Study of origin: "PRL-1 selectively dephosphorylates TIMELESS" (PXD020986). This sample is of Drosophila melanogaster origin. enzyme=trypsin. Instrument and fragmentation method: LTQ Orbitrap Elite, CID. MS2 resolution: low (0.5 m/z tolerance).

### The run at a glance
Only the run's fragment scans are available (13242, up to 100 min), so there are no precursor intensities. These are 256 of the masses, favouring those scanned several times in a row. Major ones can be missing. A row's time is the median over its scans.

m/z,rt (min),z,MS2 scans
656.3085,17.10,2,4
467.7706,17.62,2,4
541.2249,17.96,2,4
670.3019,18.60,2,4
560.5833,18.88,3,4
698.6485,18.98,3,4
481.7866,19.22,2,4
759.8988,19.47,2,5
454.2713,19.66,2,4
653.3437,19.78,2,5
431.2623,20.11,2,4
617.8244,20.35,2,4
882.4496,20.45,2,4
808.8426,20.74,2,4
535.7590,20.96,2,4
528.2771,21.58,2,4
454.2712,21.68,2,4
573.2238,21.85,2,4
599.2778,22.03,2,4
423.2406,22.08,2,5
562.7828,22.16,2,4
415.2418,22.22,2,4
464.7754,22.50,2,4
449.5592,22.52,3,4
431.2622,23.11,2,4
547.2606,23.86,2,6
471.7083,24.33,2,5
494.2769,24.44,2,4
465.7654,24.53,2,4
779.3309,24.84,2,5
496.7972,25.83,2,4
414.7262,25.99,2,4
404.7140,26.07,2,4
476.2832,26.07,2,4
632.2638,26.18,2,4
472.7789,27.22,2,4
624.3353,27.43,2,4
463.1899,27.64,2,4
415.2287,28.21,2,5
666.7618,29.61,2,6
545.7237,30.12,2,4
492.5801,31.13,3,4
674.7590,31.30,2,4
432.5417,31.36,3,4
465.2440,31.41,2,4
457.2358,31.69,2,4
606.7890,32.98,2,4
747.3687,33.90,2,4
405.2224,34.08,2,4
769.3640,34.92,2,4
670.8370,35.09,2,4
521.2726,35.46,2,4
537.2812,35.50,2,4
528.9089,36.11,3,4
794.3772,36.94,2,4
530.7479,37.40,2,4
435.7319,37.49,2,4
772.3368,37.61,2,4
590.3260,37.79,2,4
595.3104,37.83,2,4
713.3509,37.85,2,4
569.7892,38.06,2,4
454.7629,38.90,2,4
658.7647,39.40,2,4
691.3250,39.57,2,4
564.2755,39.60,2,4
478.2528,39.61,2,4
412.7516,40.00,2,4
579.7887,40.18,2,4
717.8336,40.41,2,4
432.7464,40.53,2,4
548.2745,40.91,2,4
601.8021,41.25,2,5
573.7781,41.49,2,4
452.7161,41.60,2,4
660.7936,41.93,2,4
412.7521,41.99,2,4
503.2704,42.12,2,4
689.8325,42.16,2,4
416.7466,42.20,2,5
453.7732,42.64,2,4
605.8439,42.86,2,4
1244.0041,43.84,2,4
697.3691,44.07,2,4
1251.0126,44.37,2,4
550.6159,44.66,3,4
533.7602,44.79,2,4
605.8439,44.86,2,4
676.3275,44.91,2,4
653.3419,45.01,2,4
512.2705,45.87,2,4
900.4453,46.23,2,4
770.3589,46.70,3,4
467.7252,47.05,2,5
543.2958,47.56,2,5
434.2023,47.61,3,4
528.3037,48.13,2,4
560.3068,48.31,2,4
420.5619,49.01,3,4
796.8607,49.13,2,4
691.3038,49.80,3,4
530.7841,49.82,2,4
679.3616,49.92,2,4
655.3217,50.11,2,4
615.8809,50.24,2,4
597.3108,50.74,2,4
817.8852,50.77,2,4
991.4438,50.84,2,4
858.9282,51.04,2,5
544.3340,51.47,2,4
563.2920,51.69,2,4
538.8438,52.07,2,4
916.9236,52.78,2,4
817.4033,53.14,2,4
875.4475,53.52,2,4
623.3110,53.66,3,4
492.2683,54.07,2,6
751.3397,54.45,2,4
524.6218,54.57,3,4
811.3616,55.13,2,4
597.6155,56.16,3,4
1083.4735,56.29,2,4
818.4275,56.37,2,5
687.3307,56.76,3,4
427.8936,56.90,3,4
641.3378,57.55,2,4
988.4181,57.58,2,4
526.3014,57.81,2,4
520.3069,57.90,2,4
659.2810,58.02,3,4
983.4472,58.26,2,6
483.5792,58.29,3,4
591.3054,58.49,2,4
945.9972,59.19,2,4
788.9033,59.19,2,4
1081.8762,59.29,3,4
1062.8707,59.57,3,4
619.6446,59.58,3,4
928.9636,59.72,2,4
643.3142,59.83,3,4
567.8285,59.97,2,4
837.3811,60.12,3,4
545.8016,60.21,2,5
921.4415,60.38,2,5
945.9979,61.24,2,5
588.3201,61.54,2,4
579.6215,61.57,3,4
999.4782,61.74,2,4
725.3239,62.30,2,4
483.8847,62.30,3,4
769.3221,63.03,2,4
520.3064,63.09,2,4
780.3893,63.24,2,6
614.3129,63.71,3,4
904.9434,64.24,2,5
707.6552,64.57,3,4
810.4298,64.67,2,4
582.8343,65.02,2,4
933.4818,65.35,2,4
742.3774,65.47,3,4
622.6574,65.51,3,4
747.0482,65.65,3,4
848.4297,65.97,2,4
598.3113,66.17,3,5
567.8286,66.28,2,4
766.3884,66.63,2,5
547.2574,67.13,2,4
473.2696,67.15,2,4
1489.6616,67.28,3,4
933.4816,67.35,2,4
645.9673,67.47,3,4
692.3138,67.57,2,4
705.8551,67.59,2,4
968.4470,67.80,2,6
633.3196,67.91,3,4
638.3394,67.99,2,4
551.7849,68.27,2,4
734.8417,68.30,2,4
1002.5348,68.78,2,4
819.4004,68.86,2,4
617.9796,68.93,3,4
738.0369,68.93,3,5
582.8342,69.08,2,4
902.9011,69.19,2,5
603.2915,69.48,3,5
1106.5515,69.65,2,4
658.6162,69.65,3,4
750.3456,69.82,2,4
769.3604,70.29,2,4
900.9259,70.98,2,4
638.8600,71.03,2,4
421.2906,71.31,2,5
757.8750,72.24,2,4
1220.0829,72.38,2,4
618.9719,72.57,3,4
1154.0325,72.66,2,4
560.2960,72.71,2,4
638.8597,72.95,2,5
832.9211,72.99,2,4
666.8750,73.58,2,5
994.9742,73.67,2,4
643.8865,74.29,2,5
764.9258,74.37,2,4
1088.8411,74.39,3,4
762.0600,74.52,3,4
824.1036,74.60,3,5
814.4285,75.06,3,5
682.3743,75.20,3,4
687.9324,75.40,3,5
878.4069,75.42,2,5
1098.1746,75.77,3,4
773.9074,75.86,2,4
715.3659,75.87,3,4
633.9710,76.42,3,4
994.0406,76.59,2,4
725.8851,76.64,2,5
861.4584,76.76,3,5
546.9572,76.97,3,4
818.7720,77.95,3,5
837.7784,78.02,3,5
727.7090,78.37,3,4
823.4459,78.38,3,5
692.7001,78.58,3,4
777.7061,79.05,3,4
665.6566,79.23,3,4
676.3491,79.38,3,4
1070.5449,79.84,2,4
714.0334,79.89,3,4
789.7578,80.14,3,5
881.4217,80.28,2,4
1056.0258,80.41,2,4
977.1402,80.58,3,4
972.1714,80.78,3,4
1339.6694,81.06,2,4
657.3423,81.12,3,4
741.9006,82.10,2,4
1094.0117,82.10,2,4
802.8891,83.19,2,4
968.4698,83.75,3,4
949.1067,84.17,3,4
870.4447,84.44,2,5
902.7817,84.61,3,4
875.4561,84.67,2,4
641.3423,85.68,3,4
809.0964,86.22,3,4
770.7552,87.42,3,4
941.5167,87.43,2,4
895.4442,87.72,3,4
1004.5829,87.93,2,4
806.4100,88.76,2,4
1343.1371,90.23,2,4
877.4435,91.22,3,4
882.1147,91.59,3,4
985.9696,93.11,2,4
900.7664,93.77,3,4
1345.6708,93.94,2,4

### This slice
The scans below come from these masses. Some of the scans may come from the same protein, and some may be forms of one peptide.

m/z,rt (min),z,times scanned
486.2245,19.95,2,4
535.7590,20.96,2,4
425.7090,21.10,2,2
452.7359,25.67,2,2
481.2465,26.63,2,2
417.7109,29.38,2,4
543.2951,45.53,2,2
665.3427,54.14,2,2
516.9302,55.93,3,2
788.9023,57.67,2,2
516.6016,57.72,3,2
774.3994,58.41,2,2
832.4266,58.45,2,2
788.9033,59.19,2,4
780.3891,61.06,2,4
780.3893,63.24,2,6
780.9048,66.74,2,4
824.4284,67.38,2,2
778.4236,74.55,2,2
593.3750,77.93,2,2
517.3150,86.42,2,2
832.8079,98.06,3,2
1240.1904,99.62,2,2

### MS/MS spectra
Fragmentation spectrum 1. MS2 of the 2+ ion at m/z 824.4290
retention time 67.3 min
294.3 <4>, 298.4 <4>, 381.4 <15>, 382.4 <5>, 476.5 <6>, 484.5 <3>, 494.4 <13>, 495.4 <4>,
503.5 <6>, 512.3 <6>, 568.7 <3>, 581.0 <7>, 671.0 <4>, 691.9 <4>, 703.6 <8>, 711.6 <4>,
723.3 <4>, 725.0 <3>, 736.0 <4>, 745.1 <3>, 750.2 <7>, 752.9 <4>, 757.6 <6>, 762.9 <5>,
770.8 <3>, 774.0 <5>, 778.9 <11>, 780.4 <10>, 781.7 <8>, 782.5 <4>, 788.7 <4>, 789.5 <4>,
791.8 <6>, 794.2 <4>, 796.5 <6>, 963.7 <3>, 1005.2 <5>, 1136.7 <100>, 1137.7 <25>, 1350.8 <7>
Candidate: SPLTIPTTSLT(+27.99)EMTK (confidence 0.15); SPLTIPTTSLTEMT(+27.99)K (confidence 0.15); another sequence or form (confidence 0.70)
The peaks do not settle the modification site.
Source protein: Protein timeless (tim, P49021), if the peptide is right
Explained peaks for the first candidate:
298.4  b3
381.4  b4-H2O
382.4  b4-H2O iso1
484.5  a5
494.4  b5-H2O
495.4  b5-H2O iso1
512.3  b5
1136.7  y10
1137.7  y10 iso1
1350.8  y12

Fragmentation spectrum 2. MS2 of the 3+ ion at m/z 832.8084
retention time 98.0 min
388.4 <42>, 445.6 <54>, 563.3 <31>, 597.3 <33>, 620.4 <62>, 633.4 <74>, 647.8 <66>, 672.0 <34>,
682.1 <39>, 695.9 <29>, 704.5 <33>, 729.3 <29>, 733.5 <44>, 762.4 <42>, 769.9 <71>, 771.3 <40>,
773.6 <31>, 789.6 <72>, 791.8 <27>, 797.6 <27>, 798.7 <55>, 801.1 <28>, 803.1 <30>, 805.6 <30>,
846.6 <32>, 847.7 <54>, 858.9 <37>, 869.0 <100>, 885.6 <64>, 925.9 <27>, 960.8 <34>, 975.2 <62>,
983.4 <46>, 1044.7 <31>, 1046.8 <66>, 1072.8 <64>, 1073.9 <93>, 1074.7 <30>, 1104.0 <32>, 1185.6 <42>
Candidate: QYLQDLVVTNHILLLILDSSAK (confidence 0.90)
Source protein: Protein timeless (tim, P49021)
Explained peaks:
620.4  y6
733.5  y7
769.9  y14 2+ or b13 2+
846.6  y8
1046.8  y19 2+
1072.8  y10

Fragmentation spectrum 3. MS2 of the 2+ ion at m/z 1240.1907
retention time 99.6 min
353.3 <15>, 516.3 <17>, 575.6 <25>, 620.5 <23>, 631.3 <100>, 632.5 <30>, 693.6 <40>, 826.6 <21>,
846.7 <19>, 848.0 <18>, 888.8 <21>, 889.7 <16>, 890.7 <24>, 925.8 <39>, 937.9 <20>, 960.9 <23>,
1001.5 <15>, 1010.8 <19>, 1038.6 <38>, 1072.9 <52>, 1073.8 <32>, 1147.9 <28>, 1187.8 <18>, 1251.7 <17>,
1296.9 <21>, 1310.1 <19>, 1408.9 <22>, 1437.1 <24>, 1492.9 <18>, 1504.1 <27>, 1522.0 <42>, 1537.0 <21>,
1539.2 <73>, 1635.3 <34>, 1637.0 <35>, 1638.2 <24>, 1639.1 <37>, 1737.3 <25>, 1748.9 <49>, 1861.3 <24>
Compared with scan 2, the neutral mass is about 17.04 Da lighter. Recurring here: scan 2's y6, y8 and y10.
Candidate: (-17.03)-QYLQDLVVTNHILLLILDSSAK (confidence 0.90)
Source protein: Protein timeless (tim, P49021)
Explained peaks:
516.3  b4
620.5  y6
631.3  b5
632.5  b5 iso1
826.6  b7-NH3
846.7  y8
1072.9  y10
1073.8  y10 iso1
1437.1  y13
1492.9  a13
1637.0  y15

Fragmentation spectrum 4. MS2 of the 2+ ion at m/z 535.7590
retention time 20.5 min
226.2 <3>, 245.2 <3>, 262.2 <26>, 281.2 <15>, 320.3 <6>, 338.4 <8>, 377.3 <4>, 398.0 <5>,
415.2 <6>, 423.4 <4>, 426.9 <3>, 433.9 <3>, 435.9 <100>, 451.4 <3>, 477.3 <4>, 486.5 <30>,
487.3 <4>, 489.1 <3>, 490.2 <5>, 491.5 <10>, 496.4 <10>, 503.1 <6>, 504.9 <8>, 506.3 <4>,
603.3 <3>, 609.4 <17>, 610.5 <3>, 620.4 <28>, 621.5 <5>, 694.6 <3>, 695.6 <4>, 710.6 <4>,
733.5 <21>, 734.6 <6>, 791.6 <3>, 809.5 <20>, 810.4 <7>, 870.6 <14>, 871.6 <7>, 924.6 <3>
Candidate: VTHLNEDDK (confidence 0.99)
Source protein: Protein timeless (tim, P49021)
Explained peaks:
262.2  y2
320.3  b3-H2O
338.4  b3
377.3  y3
423.4  a4
435.9  y7 2+
451.4  b4
486.5  y8 2+
506.3  y4
603.3  y5-NH3
620.4  y5
621.5  y5 iso1
694.6  b6
733.5  y6
734.6  y6 iso1
791.6  b7-H2O
809.5  b7
810.4  b7 iso1
870.6  y7
871.6  y7 iso1
924.6  b8

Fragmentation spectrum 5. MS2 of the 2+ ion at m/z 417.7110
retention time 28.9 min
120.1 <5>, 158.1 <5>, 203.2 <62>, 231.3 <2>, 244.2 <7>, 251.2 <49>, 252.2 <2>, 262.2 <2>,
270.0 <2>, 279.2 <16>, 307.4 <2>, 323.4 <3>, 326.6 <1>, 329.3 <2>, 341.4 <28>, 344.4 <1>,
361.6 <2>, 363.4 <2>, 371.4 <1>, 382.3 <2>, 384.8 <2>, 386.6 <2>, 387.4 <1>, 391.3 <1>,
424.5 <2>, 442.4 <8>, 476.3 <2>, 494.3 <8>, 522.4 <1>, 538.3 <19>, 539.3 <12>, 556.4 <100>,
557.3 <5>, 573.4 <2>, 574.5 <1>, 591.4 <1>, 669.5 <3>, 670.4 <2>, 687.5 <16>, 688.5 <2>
Candidate: FMNTPPK (confidence 0.99)
Source protein: Protein timeless (tim, P49021)
Explained peaks:
244.2  y2
251.2  a2
279.2  b2
323.4  y3-H2O
341.4  y3
442.4  y4
476.3  b4-H2O
494.3  b4
538.3  y5-H2O
556.4  y5
557.3  y5 iso1
573.4  b5-H2O
669.5  y6-H2O
687.5  y6

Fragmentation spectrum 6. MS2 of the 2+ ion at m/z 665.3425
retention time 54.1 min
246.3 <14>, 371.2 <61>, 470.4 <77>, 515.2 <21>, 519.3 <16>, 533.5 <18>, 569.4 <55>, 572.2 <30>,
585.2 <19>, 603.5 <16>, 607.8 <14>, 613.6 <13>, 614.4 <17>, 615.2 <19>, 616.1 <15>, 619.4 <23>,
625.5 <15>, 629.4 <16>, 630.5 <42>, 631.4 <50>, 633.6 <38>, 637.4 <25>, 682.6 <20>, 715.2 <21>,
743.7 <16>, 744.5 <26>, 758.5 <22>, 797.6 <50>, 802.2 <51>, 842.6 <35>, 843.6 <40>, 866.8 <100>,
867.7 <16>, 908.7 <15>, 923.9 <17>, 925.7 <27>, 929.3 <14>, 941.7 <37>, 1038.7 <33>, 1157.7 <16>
Candidate: QYLQDLVVTNH (confidence 0.99)
Source protein: Protein timeless (tim, P49021)
Explained peaks:
371.2  y3
470.4  y4
533.5  b4
569.4  y5
630.5  b5-H2O
631.4  b5-NH3
682.6  y6
744.5  b6-NH3
797.6  y7
842.6  b7-H2O
843.6  b7-NH3
908.7  y8-NH3
925.7  y8
941.7  b8-H2O
1038.7  y9
1157.7  b10-NH3

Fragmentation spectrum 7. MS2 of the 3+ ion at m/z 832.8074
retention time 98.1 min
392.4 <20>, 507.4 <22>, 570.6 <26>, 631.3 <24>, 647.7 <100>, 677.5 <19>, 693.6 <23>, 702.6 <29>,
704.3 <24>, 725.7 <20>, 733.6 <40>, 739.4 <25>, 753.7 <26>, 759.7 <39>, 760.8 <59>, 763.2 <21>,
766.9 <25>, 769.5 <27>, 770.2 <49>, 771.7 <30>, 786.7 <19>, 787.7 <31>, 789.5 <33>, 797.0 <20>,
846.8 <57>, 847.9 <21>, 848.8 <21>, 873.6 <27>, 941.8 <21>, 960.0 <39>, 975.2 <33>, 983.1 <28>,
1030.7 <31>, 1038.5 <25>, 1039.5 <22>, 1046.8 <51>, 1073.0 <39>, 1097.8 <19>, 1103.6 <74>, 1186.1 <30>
Same precursor as scan 2 and at about the same time. Recurring here: that scan's y7, y8, y10 and y19 2+.
Candidate: QYLQDLVVTNHILLLILDSSAK (confidence 0.90)
Source protein: Protein timeless (tim, P49021)
Explained peaks:
392.4  y4
507.4  y5
647.7  b11-H2O 2+
704.3  b12-H2O 2+
733.6  y7
760.8  b13-H2O 2+ or y14-H2O 2+
846.8  y8
847.9  y8 iso1
941.8  b8-H2O or y9-H2O
960.0  y9
1046.8  y19 2+
1073.0  y10
1103.6  y20 2+
1186.1  y11

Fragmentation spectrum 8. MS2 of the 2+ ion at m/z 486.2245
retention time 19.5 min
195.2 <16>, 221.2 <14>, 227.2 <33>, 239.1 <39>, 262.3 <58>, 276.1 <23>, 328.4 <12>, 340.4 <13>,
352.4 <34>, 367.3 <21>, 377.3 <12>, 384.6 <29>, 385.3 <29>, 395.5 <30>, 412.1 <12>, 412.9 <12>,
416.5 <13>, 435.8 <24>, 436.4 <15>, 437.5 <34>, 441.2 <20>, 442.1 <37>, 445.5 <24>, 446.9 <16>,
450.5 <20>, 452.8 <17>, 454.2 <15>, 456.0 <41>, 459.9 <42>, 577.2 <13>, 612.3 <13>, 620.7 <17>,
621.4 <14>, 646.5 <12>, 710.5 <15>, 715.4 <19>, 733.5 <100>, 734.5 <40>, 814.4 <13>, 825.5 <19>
Compared with scan 4, the neutral mass is about 99.07 Da lighter. The peaks in common include scan 4's y2, y3, y6 and y7 2+. Shifted by that mass: that scan's b3 to 239.1 (b2 here), b4 to 352.4 (b3 here), b7 to 710.5 (b6 here), b8 to 825.5 (b7 here).
Candidate: THLNEDDK (confidence 0.99)
Source protein: Protein timeless (tim, P49021)
Explained peaks:
221.2  b2-H2O
239.1  b2
262.3  y2
352.4  b3
367.3  y6 2+
377.3  y3
435.8  y7 2+
710.5  b6
715.4  y6-H2O
733.5  y6
734.5  y6 iso1
825.5  b7

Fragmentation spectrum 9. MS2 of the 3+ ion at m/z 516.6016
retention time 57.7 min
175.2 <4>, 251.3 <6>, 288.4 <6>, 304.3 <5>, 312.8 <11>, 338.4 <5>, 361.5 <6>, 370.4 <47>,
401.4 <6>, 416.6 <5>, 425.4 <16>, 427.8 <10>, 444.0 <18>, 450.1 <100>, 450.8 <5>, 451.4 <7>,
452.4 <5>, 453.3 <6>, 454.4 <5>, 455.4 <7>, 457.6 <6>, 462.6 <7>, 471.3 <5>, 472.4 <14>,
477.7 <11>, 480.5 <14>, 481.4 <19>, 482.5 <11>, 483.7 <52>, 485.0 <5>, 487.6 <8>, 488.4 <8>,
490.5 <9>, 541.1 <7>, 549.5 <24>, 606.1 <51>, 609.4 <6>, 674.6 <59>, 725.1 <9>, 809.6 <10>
Relative to scan 4, the neutral mass is about 477.28 Da heavier. Shared peaks include scan 4's b3, b4 and b7. Shifted by that mass, divided by the ion's charge: scan 4's y7 2+ to 674.6 (y11 2+ here), y8 2+ to 725.1 (y12 2+ here).
Candidate: VTHLNEDDKAHLR (confidence 0.99)
Source protein: Protein timeless (tim, P49021)
Explained peaks:
175.2  y1
288.4  y2
312.8  y5 2+
338.4  b3
370.4  y6 2+
425.4  y3
427.8  y7 2+
450.1  y11 3+
451.4  b4
483.7  y12 3+ or y8-H2O 2+
549.5  y9 2+
606.1  y10 2+
674.6  y11 2+
725.1  y12 2+
809.6  b7

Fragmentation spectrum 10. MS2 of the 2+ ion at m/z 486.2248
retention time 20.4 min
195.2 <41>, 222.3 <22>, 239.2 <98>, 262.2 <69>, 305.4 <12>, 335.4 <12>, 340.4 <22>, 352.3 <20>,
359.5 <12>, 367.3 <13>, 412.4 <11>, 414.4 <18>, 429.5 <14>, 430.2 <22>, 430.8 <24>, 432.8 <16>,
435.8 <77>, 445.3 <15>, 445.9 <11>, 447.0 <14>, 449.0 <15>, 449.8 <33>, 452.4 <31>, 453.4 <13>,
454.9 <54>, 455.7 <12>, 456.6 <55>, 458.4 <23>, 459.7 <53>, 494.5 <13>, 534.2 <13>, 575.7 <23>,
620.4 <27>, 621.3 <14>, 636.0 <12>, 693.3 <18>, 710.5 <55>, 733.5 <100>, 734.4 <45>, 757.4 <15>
The same precursor as scan 8. Shared peaks include that scan's b2, b3, b6, y2, y6, y6 2+ and y7 2+.
Candidate: THLNEDDK (confidence 0.95)
Source protein: Protein timeless (tim, P49021)
Explained peaks:
239.2  b2
262.2  y2
352.3  b3
367.3  y6 2+
435.8  y7 2+
620.4  y5
621.3  y5 iso1
693.3  b6-NH3
710.5  b6
733.5  y6
734.4  y6 iso1

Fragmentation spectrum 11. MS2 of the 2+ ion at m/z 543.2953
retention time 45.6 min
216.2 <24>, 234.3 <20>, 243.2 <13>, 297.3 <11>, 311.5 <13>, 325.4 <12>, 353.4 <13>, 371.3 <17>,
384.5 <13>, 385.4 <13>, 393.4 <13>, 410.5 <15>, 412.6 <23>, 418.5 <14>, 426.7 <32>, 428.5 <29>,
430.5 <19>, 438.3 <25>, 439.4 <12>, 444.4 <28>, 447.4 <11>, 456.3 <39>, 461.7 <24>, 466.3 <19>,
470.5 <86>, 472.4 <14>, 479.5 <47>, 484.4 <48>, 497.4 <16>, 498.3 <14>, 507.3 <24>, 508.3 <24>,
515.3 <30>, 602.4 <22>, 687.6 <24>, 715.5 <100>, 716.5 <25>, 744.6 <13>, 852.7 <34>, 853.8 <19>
Candidate: RFNPSIHSK (confidence 0.75); another sequence or form (confidence 0.25)
Source protein: Protein timeless (tim, P49021), if the peptide is right
Explained peaks:
216.2  y2-H2O
234.3  y2
371.3  y3
470.5  b8 2+
484.4  y4
497.4  b4-H2O
515.3  b4
602.4  b5
715.5  b6
716.5  b6 iso1
852.7  b7
853.8  b7 iso1

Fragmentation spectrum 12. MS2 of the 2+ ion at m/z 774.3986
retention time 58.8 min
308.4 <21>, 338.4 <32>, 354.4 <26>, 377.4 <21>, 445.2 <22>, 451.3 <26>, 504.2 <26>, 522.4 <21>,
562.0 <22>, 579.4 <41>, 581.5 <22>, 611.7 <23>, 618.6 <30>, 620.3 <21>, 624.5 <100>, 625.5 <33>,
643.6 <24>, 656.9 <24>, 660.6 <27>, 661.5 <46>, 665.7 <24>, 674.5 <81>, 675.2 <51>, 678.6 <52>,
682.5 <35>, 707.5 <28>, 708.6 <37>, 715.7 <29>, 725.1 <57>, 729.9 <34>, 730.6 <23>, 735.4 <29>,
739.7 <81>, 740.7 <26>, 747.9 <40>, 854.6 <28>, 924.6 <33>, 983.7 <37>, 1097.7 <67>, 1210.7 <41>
Same neutral mass as scan 9, at another charge. Shared peaks include scan 9's b3, b4, y11 2+ and y12 2+.
Candidate: VTHLNEDDKAHLR (confidence 0.99)
Source protein: Protein timeless (tim, P49021)
Explained peaks:
338.4  b3
451.3  b4
624.5  y5
625.5  y5 iso1
665.7  y11-H2O 2+
674.5  y11 2+
725.1  y12 2+
739.7  y6
740.7  y6 iso1
854.6  y7
924.6  b8
983.7  y8
1097.7  y9
1210.7  y10

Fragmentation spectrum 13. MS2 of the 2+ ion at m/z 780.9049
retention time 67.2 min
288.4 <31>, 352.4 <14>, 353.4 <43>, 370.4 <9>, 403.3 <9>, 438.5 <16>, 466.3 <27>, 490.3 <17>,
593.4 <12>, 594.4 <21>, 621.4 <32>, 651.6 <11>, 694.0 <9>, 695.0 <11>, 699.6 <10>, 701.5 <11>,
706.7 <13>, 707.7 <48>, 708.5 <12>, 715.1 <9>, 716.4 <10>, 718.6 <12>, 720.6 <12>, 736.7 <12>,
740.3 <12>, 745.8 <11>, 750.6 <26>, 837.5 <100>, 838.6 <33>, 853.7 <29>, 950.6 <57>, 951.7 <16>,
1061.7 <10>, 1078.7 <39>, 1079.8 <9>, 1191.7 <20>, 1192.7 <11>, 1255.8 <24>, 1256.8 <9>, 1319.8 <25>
Candidate: QLQLQISEMSDLR (confidence 0.99)
Source protein: Protein timeless (tim, P49021)
Explained peaks:
288.4  y2
352.4  b3-H2O
353.4  b3-NH3
370.4  b3
403.3  y3
466.3  b4-NH3
490.3  y4
593.4  b5-H2O
594.4  b5-NH3
621.4  y5
651.6  y11-H2O 2+
750.6  y6
837.5  y7
838.6  y7 iso1
950.6  y8
951.7  y8 iso1
1061.7  y9-NH3
1078.7  y9
1079.8  y9 iso1
1191.7  y10
1192.7  y10 iso1
1255.8  b11-H2O
1319.8  y11

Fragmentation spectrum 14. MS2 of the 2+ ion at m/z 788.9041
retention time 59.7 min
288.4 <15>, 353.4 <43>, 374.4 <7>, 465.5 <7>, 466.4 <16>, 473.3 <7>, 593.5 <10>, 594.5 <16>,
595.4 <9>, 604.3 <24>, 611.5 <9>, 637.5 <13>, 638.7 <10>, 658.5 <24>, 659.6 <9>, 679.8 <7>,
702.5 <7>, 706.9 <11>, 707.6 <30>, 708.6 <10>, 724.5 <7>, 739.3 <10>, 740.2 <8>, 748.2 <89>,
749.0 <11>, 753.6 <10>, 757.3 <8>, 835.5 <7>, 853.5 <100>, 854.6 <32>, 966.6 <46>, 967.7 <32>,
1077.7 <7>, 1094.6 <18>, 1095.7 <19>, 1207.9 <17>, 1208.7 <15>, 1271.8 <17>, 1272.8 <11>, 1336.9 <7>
Against scan 13, this peptide measures about 16.00 Da heavier. Shared peaks include that scan's y2. Shifted by that mass: that scan's y5 to 637.5, y7 to 853.5, y8 to 966.6, y9 to 1094.6, y10 to 1207.9.
Candidate: QLQLQISEM(+15.99)SDLR (confidence 0.99)
Source protein: Protein timeless (tim, P49021)
Explained peaks:
288.4  y2
353.4  b3-NH3
465.5  b4-H2O
466.4  b4-NH3
473.3  y4-NH3
593.5  b5-H2O
594.5  b5-NH3
604.3  y10 2+
611.5  b5
637.5  y5
707.6  b6-NH3
708.6  b6-NH3 iso1
724.5  b6
835.5  y7-H2O
853.5  y7
854.6  y7 iso1
966.6  y8
967.7  y8 iso1
1077.7  y9-NH3
1094.6  y9
1207.9  y10
1208.7  y10 iso1
1271.8  b11-H2O

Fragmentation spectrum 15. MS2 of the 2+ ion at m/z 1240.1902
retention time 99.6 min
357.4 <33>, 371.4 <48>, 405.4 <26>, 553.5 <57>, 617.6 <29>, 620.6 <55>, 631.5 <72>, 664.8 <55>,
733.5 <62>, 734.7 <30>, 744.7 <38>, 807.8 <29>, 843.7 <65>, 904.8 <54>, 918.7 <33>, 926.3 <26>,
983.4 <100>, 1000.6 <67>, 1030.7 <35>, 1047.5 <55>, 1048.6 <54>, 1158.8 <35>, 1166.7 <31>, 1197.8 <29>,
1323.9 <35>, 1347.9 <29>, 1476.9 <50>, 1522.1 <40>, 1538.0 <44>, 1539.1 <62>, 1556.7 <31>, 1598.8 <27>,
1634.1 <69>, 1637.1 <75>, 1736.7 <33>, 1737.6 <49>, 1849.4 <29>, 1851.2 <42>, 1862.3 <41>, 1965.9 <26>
The same precursor as scan 3 and at about the same time. Shared peaks include scan 3's b5, y6 and y15.
Candidate: (-17.03)-QYLQDLVVTNHILLLILDSSAK (confidence 0.90)
Source protein: Protein timeless (tim, P49021)
Explained peaks:
371.4  b3-NH3
620.6  y6
631.5  b5
733.5  y7
744.7  b6
843.7  b7
1538.0  y14
1634.1  b14
1637.1  y15
1849.4  y17

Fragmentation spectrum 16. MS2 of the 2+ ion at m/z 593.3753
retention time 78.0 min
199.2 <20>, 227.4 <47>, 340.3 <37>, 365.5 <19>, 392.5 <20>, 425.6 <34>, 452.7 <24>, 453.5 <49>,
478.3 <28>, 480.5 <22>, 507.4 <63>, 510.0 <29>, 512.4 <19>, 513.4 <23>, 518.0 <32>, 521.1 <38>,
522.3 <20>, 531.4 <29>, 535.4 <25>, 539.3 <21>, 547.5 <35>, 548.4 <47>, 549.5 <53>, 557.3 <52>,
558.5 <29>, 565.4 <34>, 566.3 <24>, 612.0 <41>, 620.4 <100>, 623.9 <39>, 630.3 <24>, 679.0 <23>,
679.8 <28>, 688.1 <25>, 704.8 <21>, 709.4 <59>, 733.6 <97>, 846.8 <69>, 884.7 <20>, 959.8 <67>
Against scan 7, this peptide measures about 1310.66 Da lighter. The peaks in common include scan 7's y4, y5, y7, y8 and y9.
Candidate: ILLLILDSSAK (confidence 0.99)
Source protein: Protein timeless (tim, P49021)
Explained peaks:
199.2  a2
227.4  b2
340.3  b3
392.5  y4
453.5  b4
480.5  y9 2+
507.4  y5
620.4  y6
679.8  b6
733.6  y7
846.8  y8
959.8  y9

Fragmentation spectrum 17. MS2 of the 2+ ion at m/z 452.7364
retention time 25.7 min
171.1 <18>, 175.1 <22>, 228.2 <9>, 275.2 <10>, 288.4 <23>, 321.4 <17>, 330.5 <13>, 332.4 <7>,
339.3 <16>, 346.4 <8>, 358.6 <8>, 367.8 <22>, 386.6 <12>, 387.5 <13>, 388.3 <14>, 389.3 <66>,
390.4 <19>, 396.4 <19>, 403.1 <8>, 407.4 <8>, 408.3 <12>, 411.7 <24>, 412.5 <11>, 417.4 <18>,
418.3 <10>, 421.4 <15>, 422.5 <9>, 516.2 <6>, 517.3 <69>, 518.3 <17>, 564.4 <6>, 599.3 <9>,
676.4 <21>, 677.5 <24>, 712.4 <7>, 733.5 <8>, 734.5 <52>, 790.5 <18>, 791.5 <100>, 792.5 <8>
Candidate: LGGC(+57.02)QTIR (confidence 0.99)
Source protein: Protein timeless (tim, P49021)
Explained peaks:
171.1  b2
175.1  y1
228.2  b3
288.4  y2
339.3  y5 2+
367.8  y6 2+
388.3  b4
389.3  y3
390.4  y3 iso1
396.4  y7 2+
516.2  b5
517.3  y4
518.3  y4 iso1
599.3  b6-H2O
677.5  y5
712.4  b7-H2O
734.5  y6
791.5  y7
792.5  y7 iso1

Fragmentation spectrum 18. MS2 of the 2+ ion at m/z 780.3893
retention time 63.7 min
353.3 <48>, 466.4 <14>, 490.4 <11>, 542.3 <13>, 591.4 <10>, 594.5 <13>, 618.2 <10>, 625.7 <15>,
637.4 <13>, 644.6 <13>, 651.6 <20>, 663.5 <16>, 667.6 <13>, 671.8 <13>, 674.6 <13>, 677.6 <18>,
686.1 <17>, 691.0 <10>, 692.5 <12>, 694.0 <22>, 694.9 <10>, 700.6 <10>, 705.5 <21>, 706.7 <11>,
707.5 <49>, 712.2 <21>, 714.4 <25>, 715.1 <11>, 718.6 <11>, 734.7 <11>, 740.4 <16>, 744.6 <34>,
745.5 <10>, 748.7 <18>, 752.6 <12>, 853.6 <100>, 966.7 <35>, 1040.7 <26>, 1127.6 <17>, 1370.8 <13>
Against scan 14, the neutral mass is about 17.03 Da lighter. Shared peaks include that scan's y5, y7 and y8. Moved by the same mass: scan 14's b5 to 594.5, b6 to 707.5.
Candidate: (-17.03)-QLQLQISEM(+15.99)SDLR (confidence 0.99)
Source protein: Protein timeless (tim, P49021)
Explained peaks:
353.3  b3
466.4  b4
490.4  y4
594.5  b5
637.4  y5
707.5  b6
853.6  y7
966.7  y8

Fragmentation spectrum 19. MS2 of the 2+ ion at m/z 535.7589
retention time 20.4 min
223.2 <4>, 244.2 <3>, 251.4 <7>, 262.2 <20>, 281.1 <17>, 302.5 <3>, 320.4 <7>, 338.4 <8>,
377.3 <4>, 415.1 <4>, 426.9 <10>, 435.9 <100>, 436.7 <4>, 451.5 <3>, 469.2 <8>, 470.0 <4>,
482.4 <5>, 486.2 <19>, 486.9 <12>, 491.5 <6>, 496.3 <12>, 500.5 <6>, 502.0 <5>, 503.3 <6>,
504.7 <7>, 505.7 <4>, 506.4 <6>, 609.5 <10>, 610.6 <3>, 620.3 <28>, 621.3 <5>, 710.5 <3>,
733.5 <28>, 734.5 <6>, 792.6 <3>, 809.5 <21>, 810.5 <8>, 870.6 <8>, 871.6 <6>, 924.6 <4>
The same precursor as scan 4 and at about the same time. Recurring here: that scan's b8, y2, y3, y4, y5, y6, y7 and y7 2+.
Candidate: VTHLNEDDK (confidence 0.99)
Source protein: Protein timeless (tim, P49021)
Explained peaks:
262.2  y2
320.4  b3-H2O
338.4  b3
377.3  y3
426.9  y7-H2O 2+
435.9  y7 2+
451.5  b4
506.4  y4
620.3  y5
621.3  y5 iso1
733.5  y6
734.5  y6 iso1
792.6  b7-NH3
809.5  b7
810.5  b7 iso1
870.6  y7
924.6  b8

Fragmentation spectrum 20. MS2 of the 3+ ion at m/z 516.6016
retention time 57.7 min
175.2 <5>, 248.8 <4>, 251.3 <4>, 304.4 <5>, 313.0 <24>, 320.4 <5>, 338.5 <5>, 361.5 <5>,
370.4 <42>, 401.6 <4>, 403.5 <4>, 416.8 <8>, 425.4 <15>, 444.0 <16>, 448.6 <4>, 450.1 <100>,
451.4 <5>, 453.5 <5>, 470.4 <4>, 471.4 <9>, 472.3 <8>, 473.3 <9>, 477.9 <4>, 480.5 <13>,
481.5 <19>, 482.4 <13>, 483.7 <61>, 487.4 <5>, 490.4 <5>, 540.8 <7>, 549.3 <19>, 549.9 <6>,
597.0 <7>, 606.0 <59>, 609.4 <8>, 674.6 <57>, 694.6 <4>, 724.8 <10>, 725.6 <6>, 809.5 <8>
The same precursor as scan 9 and at about the same time. The peaks in common include that scan's y3, y5 2+, y6 2+, y9 2+, y10 2+, y11 2+, y11 3+ and y12 2+.
Candidate: VTHLNEDDKAHLR (confidence 0.99)
Source protein: Protein timeless (tim, P49021)
Explained peaks:
175.2  y1
248.8  y4 2+
313.0  y5 2+
370.4  y6 2+
425.4  y3
450.1  y11 3+
451.4  b4
483.7  y12 3+
549.3  y9 2+
606.0  y10 2+
674.6  y11 2+
724.8  y12 2+
809.5  b7

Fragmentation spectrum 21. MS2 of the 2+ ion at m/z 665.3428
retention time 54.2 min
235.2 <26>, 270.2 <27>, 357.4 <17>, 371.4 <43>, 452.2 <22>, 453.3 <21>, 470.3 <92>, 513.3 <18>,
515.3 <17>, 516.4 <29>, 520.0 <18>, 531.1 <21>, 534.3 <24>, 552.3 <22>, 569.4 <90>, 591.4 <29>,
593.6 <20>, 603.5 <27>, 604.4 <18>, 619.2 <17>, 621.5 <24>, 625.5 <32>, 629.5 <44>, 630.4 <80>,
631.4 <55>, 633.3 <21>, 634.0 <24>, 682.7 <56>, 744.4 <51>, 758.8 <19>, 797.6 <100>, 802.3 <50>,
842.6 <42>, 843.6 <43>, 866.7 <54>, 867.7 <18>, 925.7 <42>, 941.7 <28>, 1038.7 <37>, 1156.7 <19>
The same precursor as scan 6 and at about the same time. The peaks in common include that scan's y3, y4, y5, y6, y7, y8 and y9.
Candidate: QYLQDLVVTNH (confidence 0.99)
Source protein: Protein timeless (tim, P49021)
Explained peaks:
270.2  y2
371.4  y3
452.2  y4-H2O
470.3  y4
515.3  b4-H2O
516.4  b4-NH3
520.0  y9 2+
552.3  y5-NH3
569.4  y5
630.4  b5-H2O
682.7  y6
797.6  y7
842.6  b7-H2O
925.7  y8
941.7  b8-H2O
1038.7  y9
1156.7  b10-H2O

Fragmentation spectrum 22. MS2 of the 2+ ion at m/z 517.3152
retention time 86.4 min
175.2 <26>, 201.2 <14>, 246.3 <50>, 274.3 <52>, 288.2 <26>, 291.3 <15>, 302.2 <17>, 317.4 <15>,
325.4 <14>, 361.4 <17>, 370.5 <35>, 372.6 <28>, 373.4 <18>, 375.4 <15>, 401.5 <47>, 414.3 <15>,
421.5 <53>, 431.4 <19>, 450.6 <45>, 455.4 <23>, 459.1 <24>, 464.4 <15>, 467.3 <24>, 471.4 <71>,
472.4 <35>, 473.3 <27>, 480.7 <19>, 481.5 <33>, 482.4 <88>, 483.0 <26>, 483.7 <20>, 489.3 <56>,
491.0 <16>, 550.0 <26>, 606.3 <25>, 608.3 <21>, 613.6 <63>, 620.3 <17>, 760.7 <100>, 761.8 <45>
Candidate: C(+57.02)LFVLLLR (confidence 0.95)
Source protein: Protein timeless (tim, P49021)
Explained peaks:
175.2  y1
246.3  a2
274.3  b2
288.2  y2
401.5  y3
421.5  b3
613.6  y5
760.7  y6
761.8  y6 iso1

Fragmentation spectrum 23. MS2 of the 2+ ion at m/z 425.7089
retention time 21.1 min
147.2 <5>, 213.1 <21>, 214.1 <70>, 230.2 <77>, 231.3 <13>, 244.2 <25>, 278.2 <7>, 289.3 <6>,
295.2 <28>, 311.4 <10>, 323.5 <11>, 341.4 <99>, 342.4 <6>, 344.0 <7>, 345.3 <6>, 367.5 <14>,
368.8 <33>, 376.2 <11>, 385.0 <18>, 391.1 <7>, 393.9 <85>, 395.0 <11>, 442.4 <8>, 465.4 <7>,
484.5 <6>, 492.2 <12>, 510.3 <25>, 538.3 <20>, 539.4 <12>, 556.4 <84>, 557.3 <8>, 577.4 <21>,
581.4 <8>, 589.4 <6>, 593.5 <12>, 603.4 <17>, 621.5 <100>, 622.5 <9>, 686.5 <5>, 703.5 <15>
Against scan 5, the neutral mass is about 16.00 Da heavier. Recurring here: that scan's y2, y3, y4 and y5. Moved by the same mass: that scan's b2 to 295.2, b4 to 510.3, y6 to 703.5.
Candidate: FM(+15.99)NTPPK (confidence 0.99)
Source protein: Protein timeless (tim, P49021)
Explained peaks:
147.2  y1
244.2  y2
278.2  b2-NH3
295.2  b2
341.4  y3
391.1  b3-H2O
442.4  y4
492.2  b4-H2O
510.3  b4
556.4  y5
557.3  y5 iso1
589.4  b5-H2O
703.5  y6

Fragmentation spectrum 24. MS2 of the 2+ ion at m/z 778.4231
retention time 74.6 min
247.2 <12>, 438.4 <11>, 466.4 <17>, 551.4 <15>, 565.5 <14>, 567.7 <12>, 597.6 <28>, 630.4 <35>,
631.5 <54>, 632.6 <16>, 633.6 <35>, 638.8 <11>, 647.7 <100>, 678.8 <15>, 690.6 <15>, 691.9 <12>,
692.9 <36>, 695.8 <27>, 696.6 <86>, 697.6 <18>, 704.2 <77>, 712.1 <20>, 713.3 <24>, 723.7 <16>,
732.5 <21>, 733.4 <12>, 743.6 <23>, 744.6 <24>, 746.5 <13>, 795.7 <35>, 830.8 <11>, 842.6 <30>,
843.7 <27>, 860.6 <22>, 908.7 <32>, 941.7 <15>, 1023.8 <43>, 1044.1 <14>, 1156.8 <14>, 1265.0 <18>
Relative to scan 21, this peptide measures about 226.16 Da heavier. Moved by the same mass: scan 21's y3 to 597.6 (y5 here), y4 to 696.6 (y6 here), y5 to 795.7 (y7 here), y6 to 908.7 (y8 here), y7 to 1023.8 (y9 here).
Candidate: QYLQDLVVTNHIL (confidence 0.99)
Source protein: Protein timeless (tim, P49021)
Explained peaks:
567.7  y10-H2O 2+
597.6  y5
630.4  b5-H2O
631.5  b5-NH3
632.6  b5-NH3 iso1
696.6  y6
697.6  y6 iso1
713.3  b12 2+
743.6  b6-H2O
744.6  b6-NH3
795.7  y7
842.6  b7-H2O
860.6  b7
908.7  y8
941.7  b8-H2O
1023.8  y9
1156.8  b10-H2O
1265.0  y11

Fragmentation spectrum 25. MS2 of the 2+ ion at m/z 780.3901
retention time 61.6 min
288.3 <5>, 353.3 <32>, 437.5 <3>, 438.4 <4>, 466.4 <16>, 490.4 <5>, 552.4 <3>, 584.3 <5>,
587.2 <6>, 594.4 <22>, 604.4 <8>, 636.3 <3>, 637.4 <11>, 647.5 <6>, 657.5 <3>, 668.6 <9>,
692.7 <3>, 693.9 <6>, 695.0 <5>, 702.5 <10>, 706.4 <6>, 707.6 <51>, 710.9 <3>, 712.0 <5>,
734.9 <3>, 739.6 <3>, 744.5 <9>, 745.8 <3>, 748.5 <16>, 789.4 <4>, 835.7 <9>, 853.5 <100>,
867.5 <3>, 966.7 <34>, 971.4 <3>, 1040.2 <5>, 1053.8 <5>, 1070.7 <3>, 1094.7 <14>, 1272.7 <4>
Same precursor as scan 18, but 2 min earlier. Shared peaks include that scan's b3, b4, b5, b6, y4, y5, y7 and y8.
Candidate: (-17.03)-QLQLQISEM(+15.99)SDLR (confidence 0.99)
Source protein: Protein timeless (tim, P49021)
Explained peaks:
288.3  y2
353.3  b3
438.4  a4
466.4  b4
490.4  y4
594.4  b5
604.4  y10 2+
637.4  y5
668.6  y11 2+
707.6  b6
748.5  y6-H2O
853.5  y7
966.7  y8
1070.7  b9
1094.7  y9
1272.7  b11

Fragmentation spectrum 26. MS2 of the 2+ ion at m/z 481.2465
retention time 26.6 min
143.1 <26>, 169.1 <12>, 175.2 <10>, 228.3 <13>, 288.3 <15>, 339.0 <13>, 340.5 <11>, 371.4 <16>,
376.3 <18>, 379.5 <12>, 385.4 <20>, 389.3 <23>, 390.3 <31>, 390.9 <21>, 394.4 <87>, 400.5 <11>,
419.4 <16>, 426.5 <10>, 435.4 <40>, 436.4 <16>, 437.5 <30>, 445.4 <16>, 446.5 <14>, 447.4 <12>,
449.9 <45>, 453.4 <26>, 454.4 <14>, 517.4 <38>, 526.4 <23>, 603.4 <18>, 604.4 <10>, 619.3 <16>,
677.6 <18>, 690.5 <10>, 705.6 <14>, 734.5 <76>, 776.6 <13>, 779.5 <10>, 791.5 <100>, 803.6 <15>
Compared with scan 17, this peptide measures about 57.02 Da heavier. The peaks in common include scan 17's y1, y2, y3, y4, y5, y6 and y7. Shifted by that mass: scan 17's b2 to 228.3, b4 to 445.4.
Candidate: (+57.02)-LGGC(+57.02)QTIR (confidence 0.85); another sequence or form (confidence 0.15)
Source protein: Protein timeless (tim, P49021)
Explained peaks:
143.1  a1
175.2  y1
228.3  b2
288.3  y2
371.4  y3-H2O
389.3  y3
445.4  b4
517.4  y4
677.6  y5
734.5  y6
791.5  y7

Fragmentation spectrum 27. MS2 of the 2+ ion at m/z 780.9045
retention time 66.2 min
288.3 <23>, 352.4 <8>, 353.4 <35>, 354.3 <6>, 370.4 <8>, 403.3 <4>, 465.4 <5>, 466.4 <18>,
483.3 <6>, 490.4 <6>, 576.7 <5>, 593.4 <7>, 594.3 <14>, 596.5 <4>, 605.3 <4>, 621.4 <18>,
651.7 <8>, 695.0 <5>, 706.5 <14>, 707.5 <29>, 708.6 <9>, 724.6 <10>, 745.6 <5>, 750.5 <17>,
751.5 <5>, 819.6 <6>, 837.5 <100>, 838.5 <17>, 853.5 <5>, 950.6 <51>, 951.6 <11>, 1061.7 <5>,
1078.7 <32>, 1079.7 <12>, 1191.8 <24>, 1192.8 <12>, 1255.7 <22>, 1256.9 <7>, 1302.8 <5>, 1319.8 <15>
Same precursor as scan 13. Recurring here: scan 13's y4, y5, y6, y7, y8, y9, y10 and y11.
Candidate: QLQLQISEMSDLR (confidence 0.99)
Source protein: Protein timeless (tim, P49021)
Explained peaks:
288.3  y2
352.4  b3-H2O
353.4  b3-NH3
354.3  b3-NH3 iso1
370.4  b3
403.3  y3
465.4  b4-H2O
466.4  b4-NH3
483.3  b4
490.4  y4
593.4  b5-H2O
596.5  y10 2+
621.4  y5
706.5  b6-H2O
707.5  b6-NH3
708.6  b6-NH3 iso1
724.6  b6
750.5  y6
751.5  y6 iso1
819.6  y7-H2O
837.5  y7
838.5  y7 iso1
950.6  y8
951.6  y8 iso1
1061.7  y9-NH3
1078.7  y9
1079.7  y9 iso1
1191.8  y10
1192.8  y10 iso1
1255.7  b11-H2O
1256.9  b11-H2O iso1
1302.8  y11-NH3
1319.8  y11

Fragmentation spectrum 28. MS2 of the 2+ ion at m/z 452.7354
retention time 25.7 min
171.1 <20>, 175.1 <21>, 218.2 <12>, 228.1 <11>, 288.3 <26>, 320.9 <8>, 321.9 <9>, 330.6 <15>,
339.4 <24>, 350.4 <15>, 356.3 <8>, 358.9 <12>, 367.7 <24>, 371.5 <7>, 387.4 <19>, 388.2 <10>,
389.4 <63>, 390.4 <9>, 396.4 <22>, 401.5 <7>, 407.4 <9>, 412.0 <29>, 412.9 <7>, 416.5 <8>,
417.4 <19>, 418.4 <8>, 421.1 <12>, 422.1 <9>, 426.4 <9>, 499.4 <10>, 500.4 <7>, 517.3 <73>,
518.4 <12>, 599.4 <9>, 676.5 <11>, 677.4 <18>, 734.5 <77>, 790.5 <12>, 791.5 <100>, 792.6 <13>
The same precursor as scan 17 and at about the same time. Shared peaks include that scan's y2, y3, y4, y5, y5 2+, y6, y7 and y7 2+.
Candidate: LGGC(+57.02)QTIR (confidence 0.99)
Source protein: Protein timeless (tim, P49021)
Explained peaks:
171.1  b2
175.1  y1
228.1  b3
288.3  y2
339.4  y5 2+
371.5  y3-H2O
389.4  y3
390.4  y3 iso1
396.4  y7 2+
499.4  b5-NH3 or y4-H2O
517.3  y4
518.4  y4 iso1
599.4  b6-H2O
677.4  y5
734.5  y6
791.5  y7
792.6  y7 iso1

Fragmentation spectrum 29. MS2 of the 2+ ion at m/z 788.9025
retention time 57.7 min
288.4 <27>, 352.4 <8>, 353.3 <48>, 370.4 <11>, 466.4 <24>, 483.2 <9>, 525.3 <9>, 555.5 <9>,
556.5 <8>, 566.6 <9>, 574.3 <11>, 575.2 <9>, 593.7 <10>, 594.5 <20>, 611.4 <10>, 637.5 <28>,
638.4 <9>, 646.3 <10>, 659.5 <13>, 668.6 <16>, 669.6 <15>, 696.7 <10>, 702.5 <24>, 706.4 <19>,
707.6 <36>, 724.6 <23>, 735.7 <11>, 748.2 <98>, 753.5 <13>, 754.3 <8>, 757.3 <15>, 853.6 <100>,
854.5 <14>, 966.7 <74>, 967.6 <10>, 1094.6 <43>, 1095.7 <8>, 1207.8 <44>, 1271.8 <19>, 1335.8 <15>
Same precursor as scan 14, but 2 min earlier. The peaks in common include that scan's b5, b6, y2, y5, y7, y8, y9 and y10.
Candidate: QLQLQISEM(+15.99)SDLR (confidence 0.99)
Source protein: Protein timeless (tim, P49021)
Explained peaks:
288.4  y2
352.4  b3-H2O
353.3  b3-NH3
370.4  b3
466.4  b4-NH3
594.5  b5-NH3
611.4  b5
637.5  y5
638.4  y5 iso1
659.5  y11-H2O 2+
668.6  y11 2+
707.6  b6-NH3
724.6  b6
853.6  y7
854.5  y7 iso1
966.7  y8
967.6  y8 iso1
1094.6  y9
1095.7  y9 iso1
1207.8  y10
1271.8  b11-H2O
1335.8  y11

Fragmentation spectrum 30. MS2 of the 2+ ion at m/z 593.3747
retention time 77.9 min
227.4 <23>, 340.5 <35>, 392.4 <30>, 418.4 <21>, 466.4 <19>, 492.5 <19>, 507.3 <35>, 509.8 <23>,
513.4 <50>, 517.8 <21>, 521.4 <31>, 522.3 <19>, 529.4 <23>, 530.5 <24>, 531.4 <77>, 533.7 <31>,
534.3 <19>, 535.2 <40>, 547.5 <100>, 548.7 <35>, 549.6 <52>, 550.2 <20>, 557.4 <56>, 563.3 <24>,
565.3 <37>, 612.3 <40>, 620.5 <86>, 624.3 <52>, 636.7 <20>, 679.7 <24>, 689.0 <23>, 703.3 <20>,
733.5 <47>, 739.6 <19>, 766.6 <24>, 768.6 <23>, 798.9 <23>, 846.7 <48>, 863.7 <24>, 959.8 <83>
Same precursor as scan 16 and at about the same time. Shared peaks include scan 16's b3, b6, y4, y5, y6, y7, y8 and y9.
Candidate: ILLLILDSSAK (confidence 0.99)
Source protein: Protein timeless (tim, P49021)
Explained peaks:
227.4  b2
340.5  b3
392.4  y4
507.3  y5
620.5  y6
679.7  b6
733.5  y7
846.7  y8
863.7  b8-H2O
959.8  y9

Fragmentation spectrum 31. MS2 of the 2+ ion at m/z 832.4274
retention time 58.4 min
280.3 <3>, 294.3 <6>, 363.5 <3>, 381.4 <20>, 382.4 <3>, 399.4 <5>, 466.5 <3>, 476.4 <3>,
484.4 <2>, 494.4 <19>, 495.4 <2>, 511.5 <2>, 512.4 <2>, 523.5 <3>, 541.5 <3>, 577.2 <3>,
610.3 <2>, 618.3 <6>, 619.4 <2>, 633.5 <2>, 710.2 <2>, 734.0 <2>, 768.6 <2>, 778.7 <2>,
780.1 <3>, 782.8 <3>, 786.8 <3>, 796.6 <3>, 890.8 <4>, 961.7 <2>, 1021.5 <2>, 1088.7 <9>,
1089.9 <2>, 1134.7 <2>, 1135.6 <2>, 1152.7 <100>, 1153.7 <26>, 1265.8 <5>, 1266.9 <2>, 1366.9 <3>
Candidate: SPLTIPTTS(+27.99)LTEM(+15.99)TK (confidence 0.20); SPLTIPTT(+27.99)SLTEM(+15.99)TK (confidence 0.10); another sequence or form (confidence 0.70)
The peaks do not settle the modification site.
Source protein: Protein timeless (tim, P49021), if the peptide is right
Explained peaks for the first candidate:
280.3  b3-H2O
381.4  b4-H2O
382.4  b4-H2O iso1
399.4  b4
484.4  a5
494.4  b5-H2O
495.4  b5-H2O iso1
512.4  b5
577.2  y10 2+
1134.7  y10-H2O
1135.6  y10-NH3
1152.7  y10
1153.7  y10 iso1
1265.8  y11
1266.9  y11 iso1
1366.9  y12

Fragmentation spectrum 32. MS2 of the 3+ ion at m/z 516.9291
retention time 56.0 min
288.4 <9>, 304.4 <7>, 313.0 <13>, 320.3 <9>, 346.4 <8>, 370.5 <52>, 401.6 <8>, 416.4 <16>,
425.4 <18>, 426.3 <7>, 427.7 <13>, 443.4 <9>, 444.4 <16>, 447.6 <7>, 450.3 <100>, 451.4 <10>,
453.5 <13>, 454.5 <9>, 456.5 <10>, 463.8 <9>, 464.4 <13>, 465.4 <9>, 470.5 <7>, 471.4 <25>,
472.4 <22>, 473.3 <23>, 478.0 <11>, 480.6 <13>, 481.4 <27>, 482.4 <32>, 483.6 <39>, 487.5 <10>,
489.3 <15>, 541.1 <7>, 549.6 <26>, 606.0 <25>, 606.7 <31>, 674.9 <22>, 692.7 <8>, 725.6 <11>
Against scan 9, the neutral mass is about 0.98 Da heavier. The peaks in common include scan 9's y2, y3, y6 2+, y7 2+, y9 2+, y11 2+ and y11 3+.
Candidate: VTHLN(+0.98)EDDKAHLR (confidence 0.90)
Source protein: Protein timeless (tim, P49021)
Explained peaks:
288.4  y2
370.5  y6 2+
425.4  y3
426.3  y3 iso1
427.7  y7 2+
450.3  y11 3+
549.6  y9 2+
606.7  y10 2+
674.9  y11 2+
725.6  y12 2+

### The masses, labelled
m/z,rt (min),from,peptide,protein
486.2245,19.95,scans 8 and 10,THLNEDDK,tim
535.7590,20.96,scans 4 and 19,VTHLNEDDK,tim
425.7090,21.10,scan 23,FM(+15.99)NTPPK,tim
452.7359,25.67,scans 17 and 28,LGGC(+57.02)QTIR,tim
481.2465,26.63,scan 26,(+57.02)-LGGC(+57.02)QTIR,tim
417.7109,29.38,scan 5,FMNTPPK,tim
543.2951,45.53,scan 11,RFNPSIHSK (uncertain),"tim, if the peptide is right"
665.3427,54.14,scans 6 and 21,QYLQDLVVTNH,tim
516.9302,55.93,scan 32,VTHLN(+0.98)EDDKAHLR,tim
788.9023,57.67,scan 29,QLQLQISEM(+15.99)SDLR,tim
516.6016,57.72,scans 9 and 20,VTHLNEDDKAHLR,tim
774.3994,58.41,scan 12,VTHLNEDDKAHLR,tim
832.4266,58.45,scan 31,SPLTIPTTS(+27.99)LTEM(+15.99)TK (only a guess),"tim, if the peptide is right"
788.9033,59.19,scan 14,QLQLQISEM(+15.99)SDLR,tim
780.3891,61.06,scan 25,(-17.03)-QLQLQISEM(+15.99)SDLR,tim
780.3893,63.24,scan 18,(-17.03)-QLQLQISEM(+15.99)SDLR,tim
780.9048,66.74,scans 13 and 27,QLQLQISEMSDLR,tim
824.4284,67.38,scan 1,SPLTIPTTSLT(+27.99)EMTK (only a guess),"tim, if the peptide is right"
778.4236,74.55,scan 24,QYLQDLVVTNHIL,tim
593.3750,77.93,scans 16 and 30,ILLLILDSSAK,tim
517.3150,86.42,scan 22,C(+57.02)LFVLLLR,tim
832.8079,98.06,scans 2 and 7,QYLQDLVVTNHILLLILDSSAK,tim
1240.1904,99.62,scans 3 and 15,(-17.03)-QYLQDLVVTNHILLLILDSSAK,tim

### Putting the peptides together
- Scans 2, 3, 4, 5, 6, 7, 8, 9, 10, 12, 13, 14, 15, 16, 17, 18, 19, 20, 21, 22, 23, 24, 25, 26, 27, 28, 29, 30 and 32: 11 peptides of Protein timeless (tim, P49021). These scans cover residues 703-736, 746-775 and 861-867 of its 1398 residues. Scans 1, 11 and 31 may belong here too.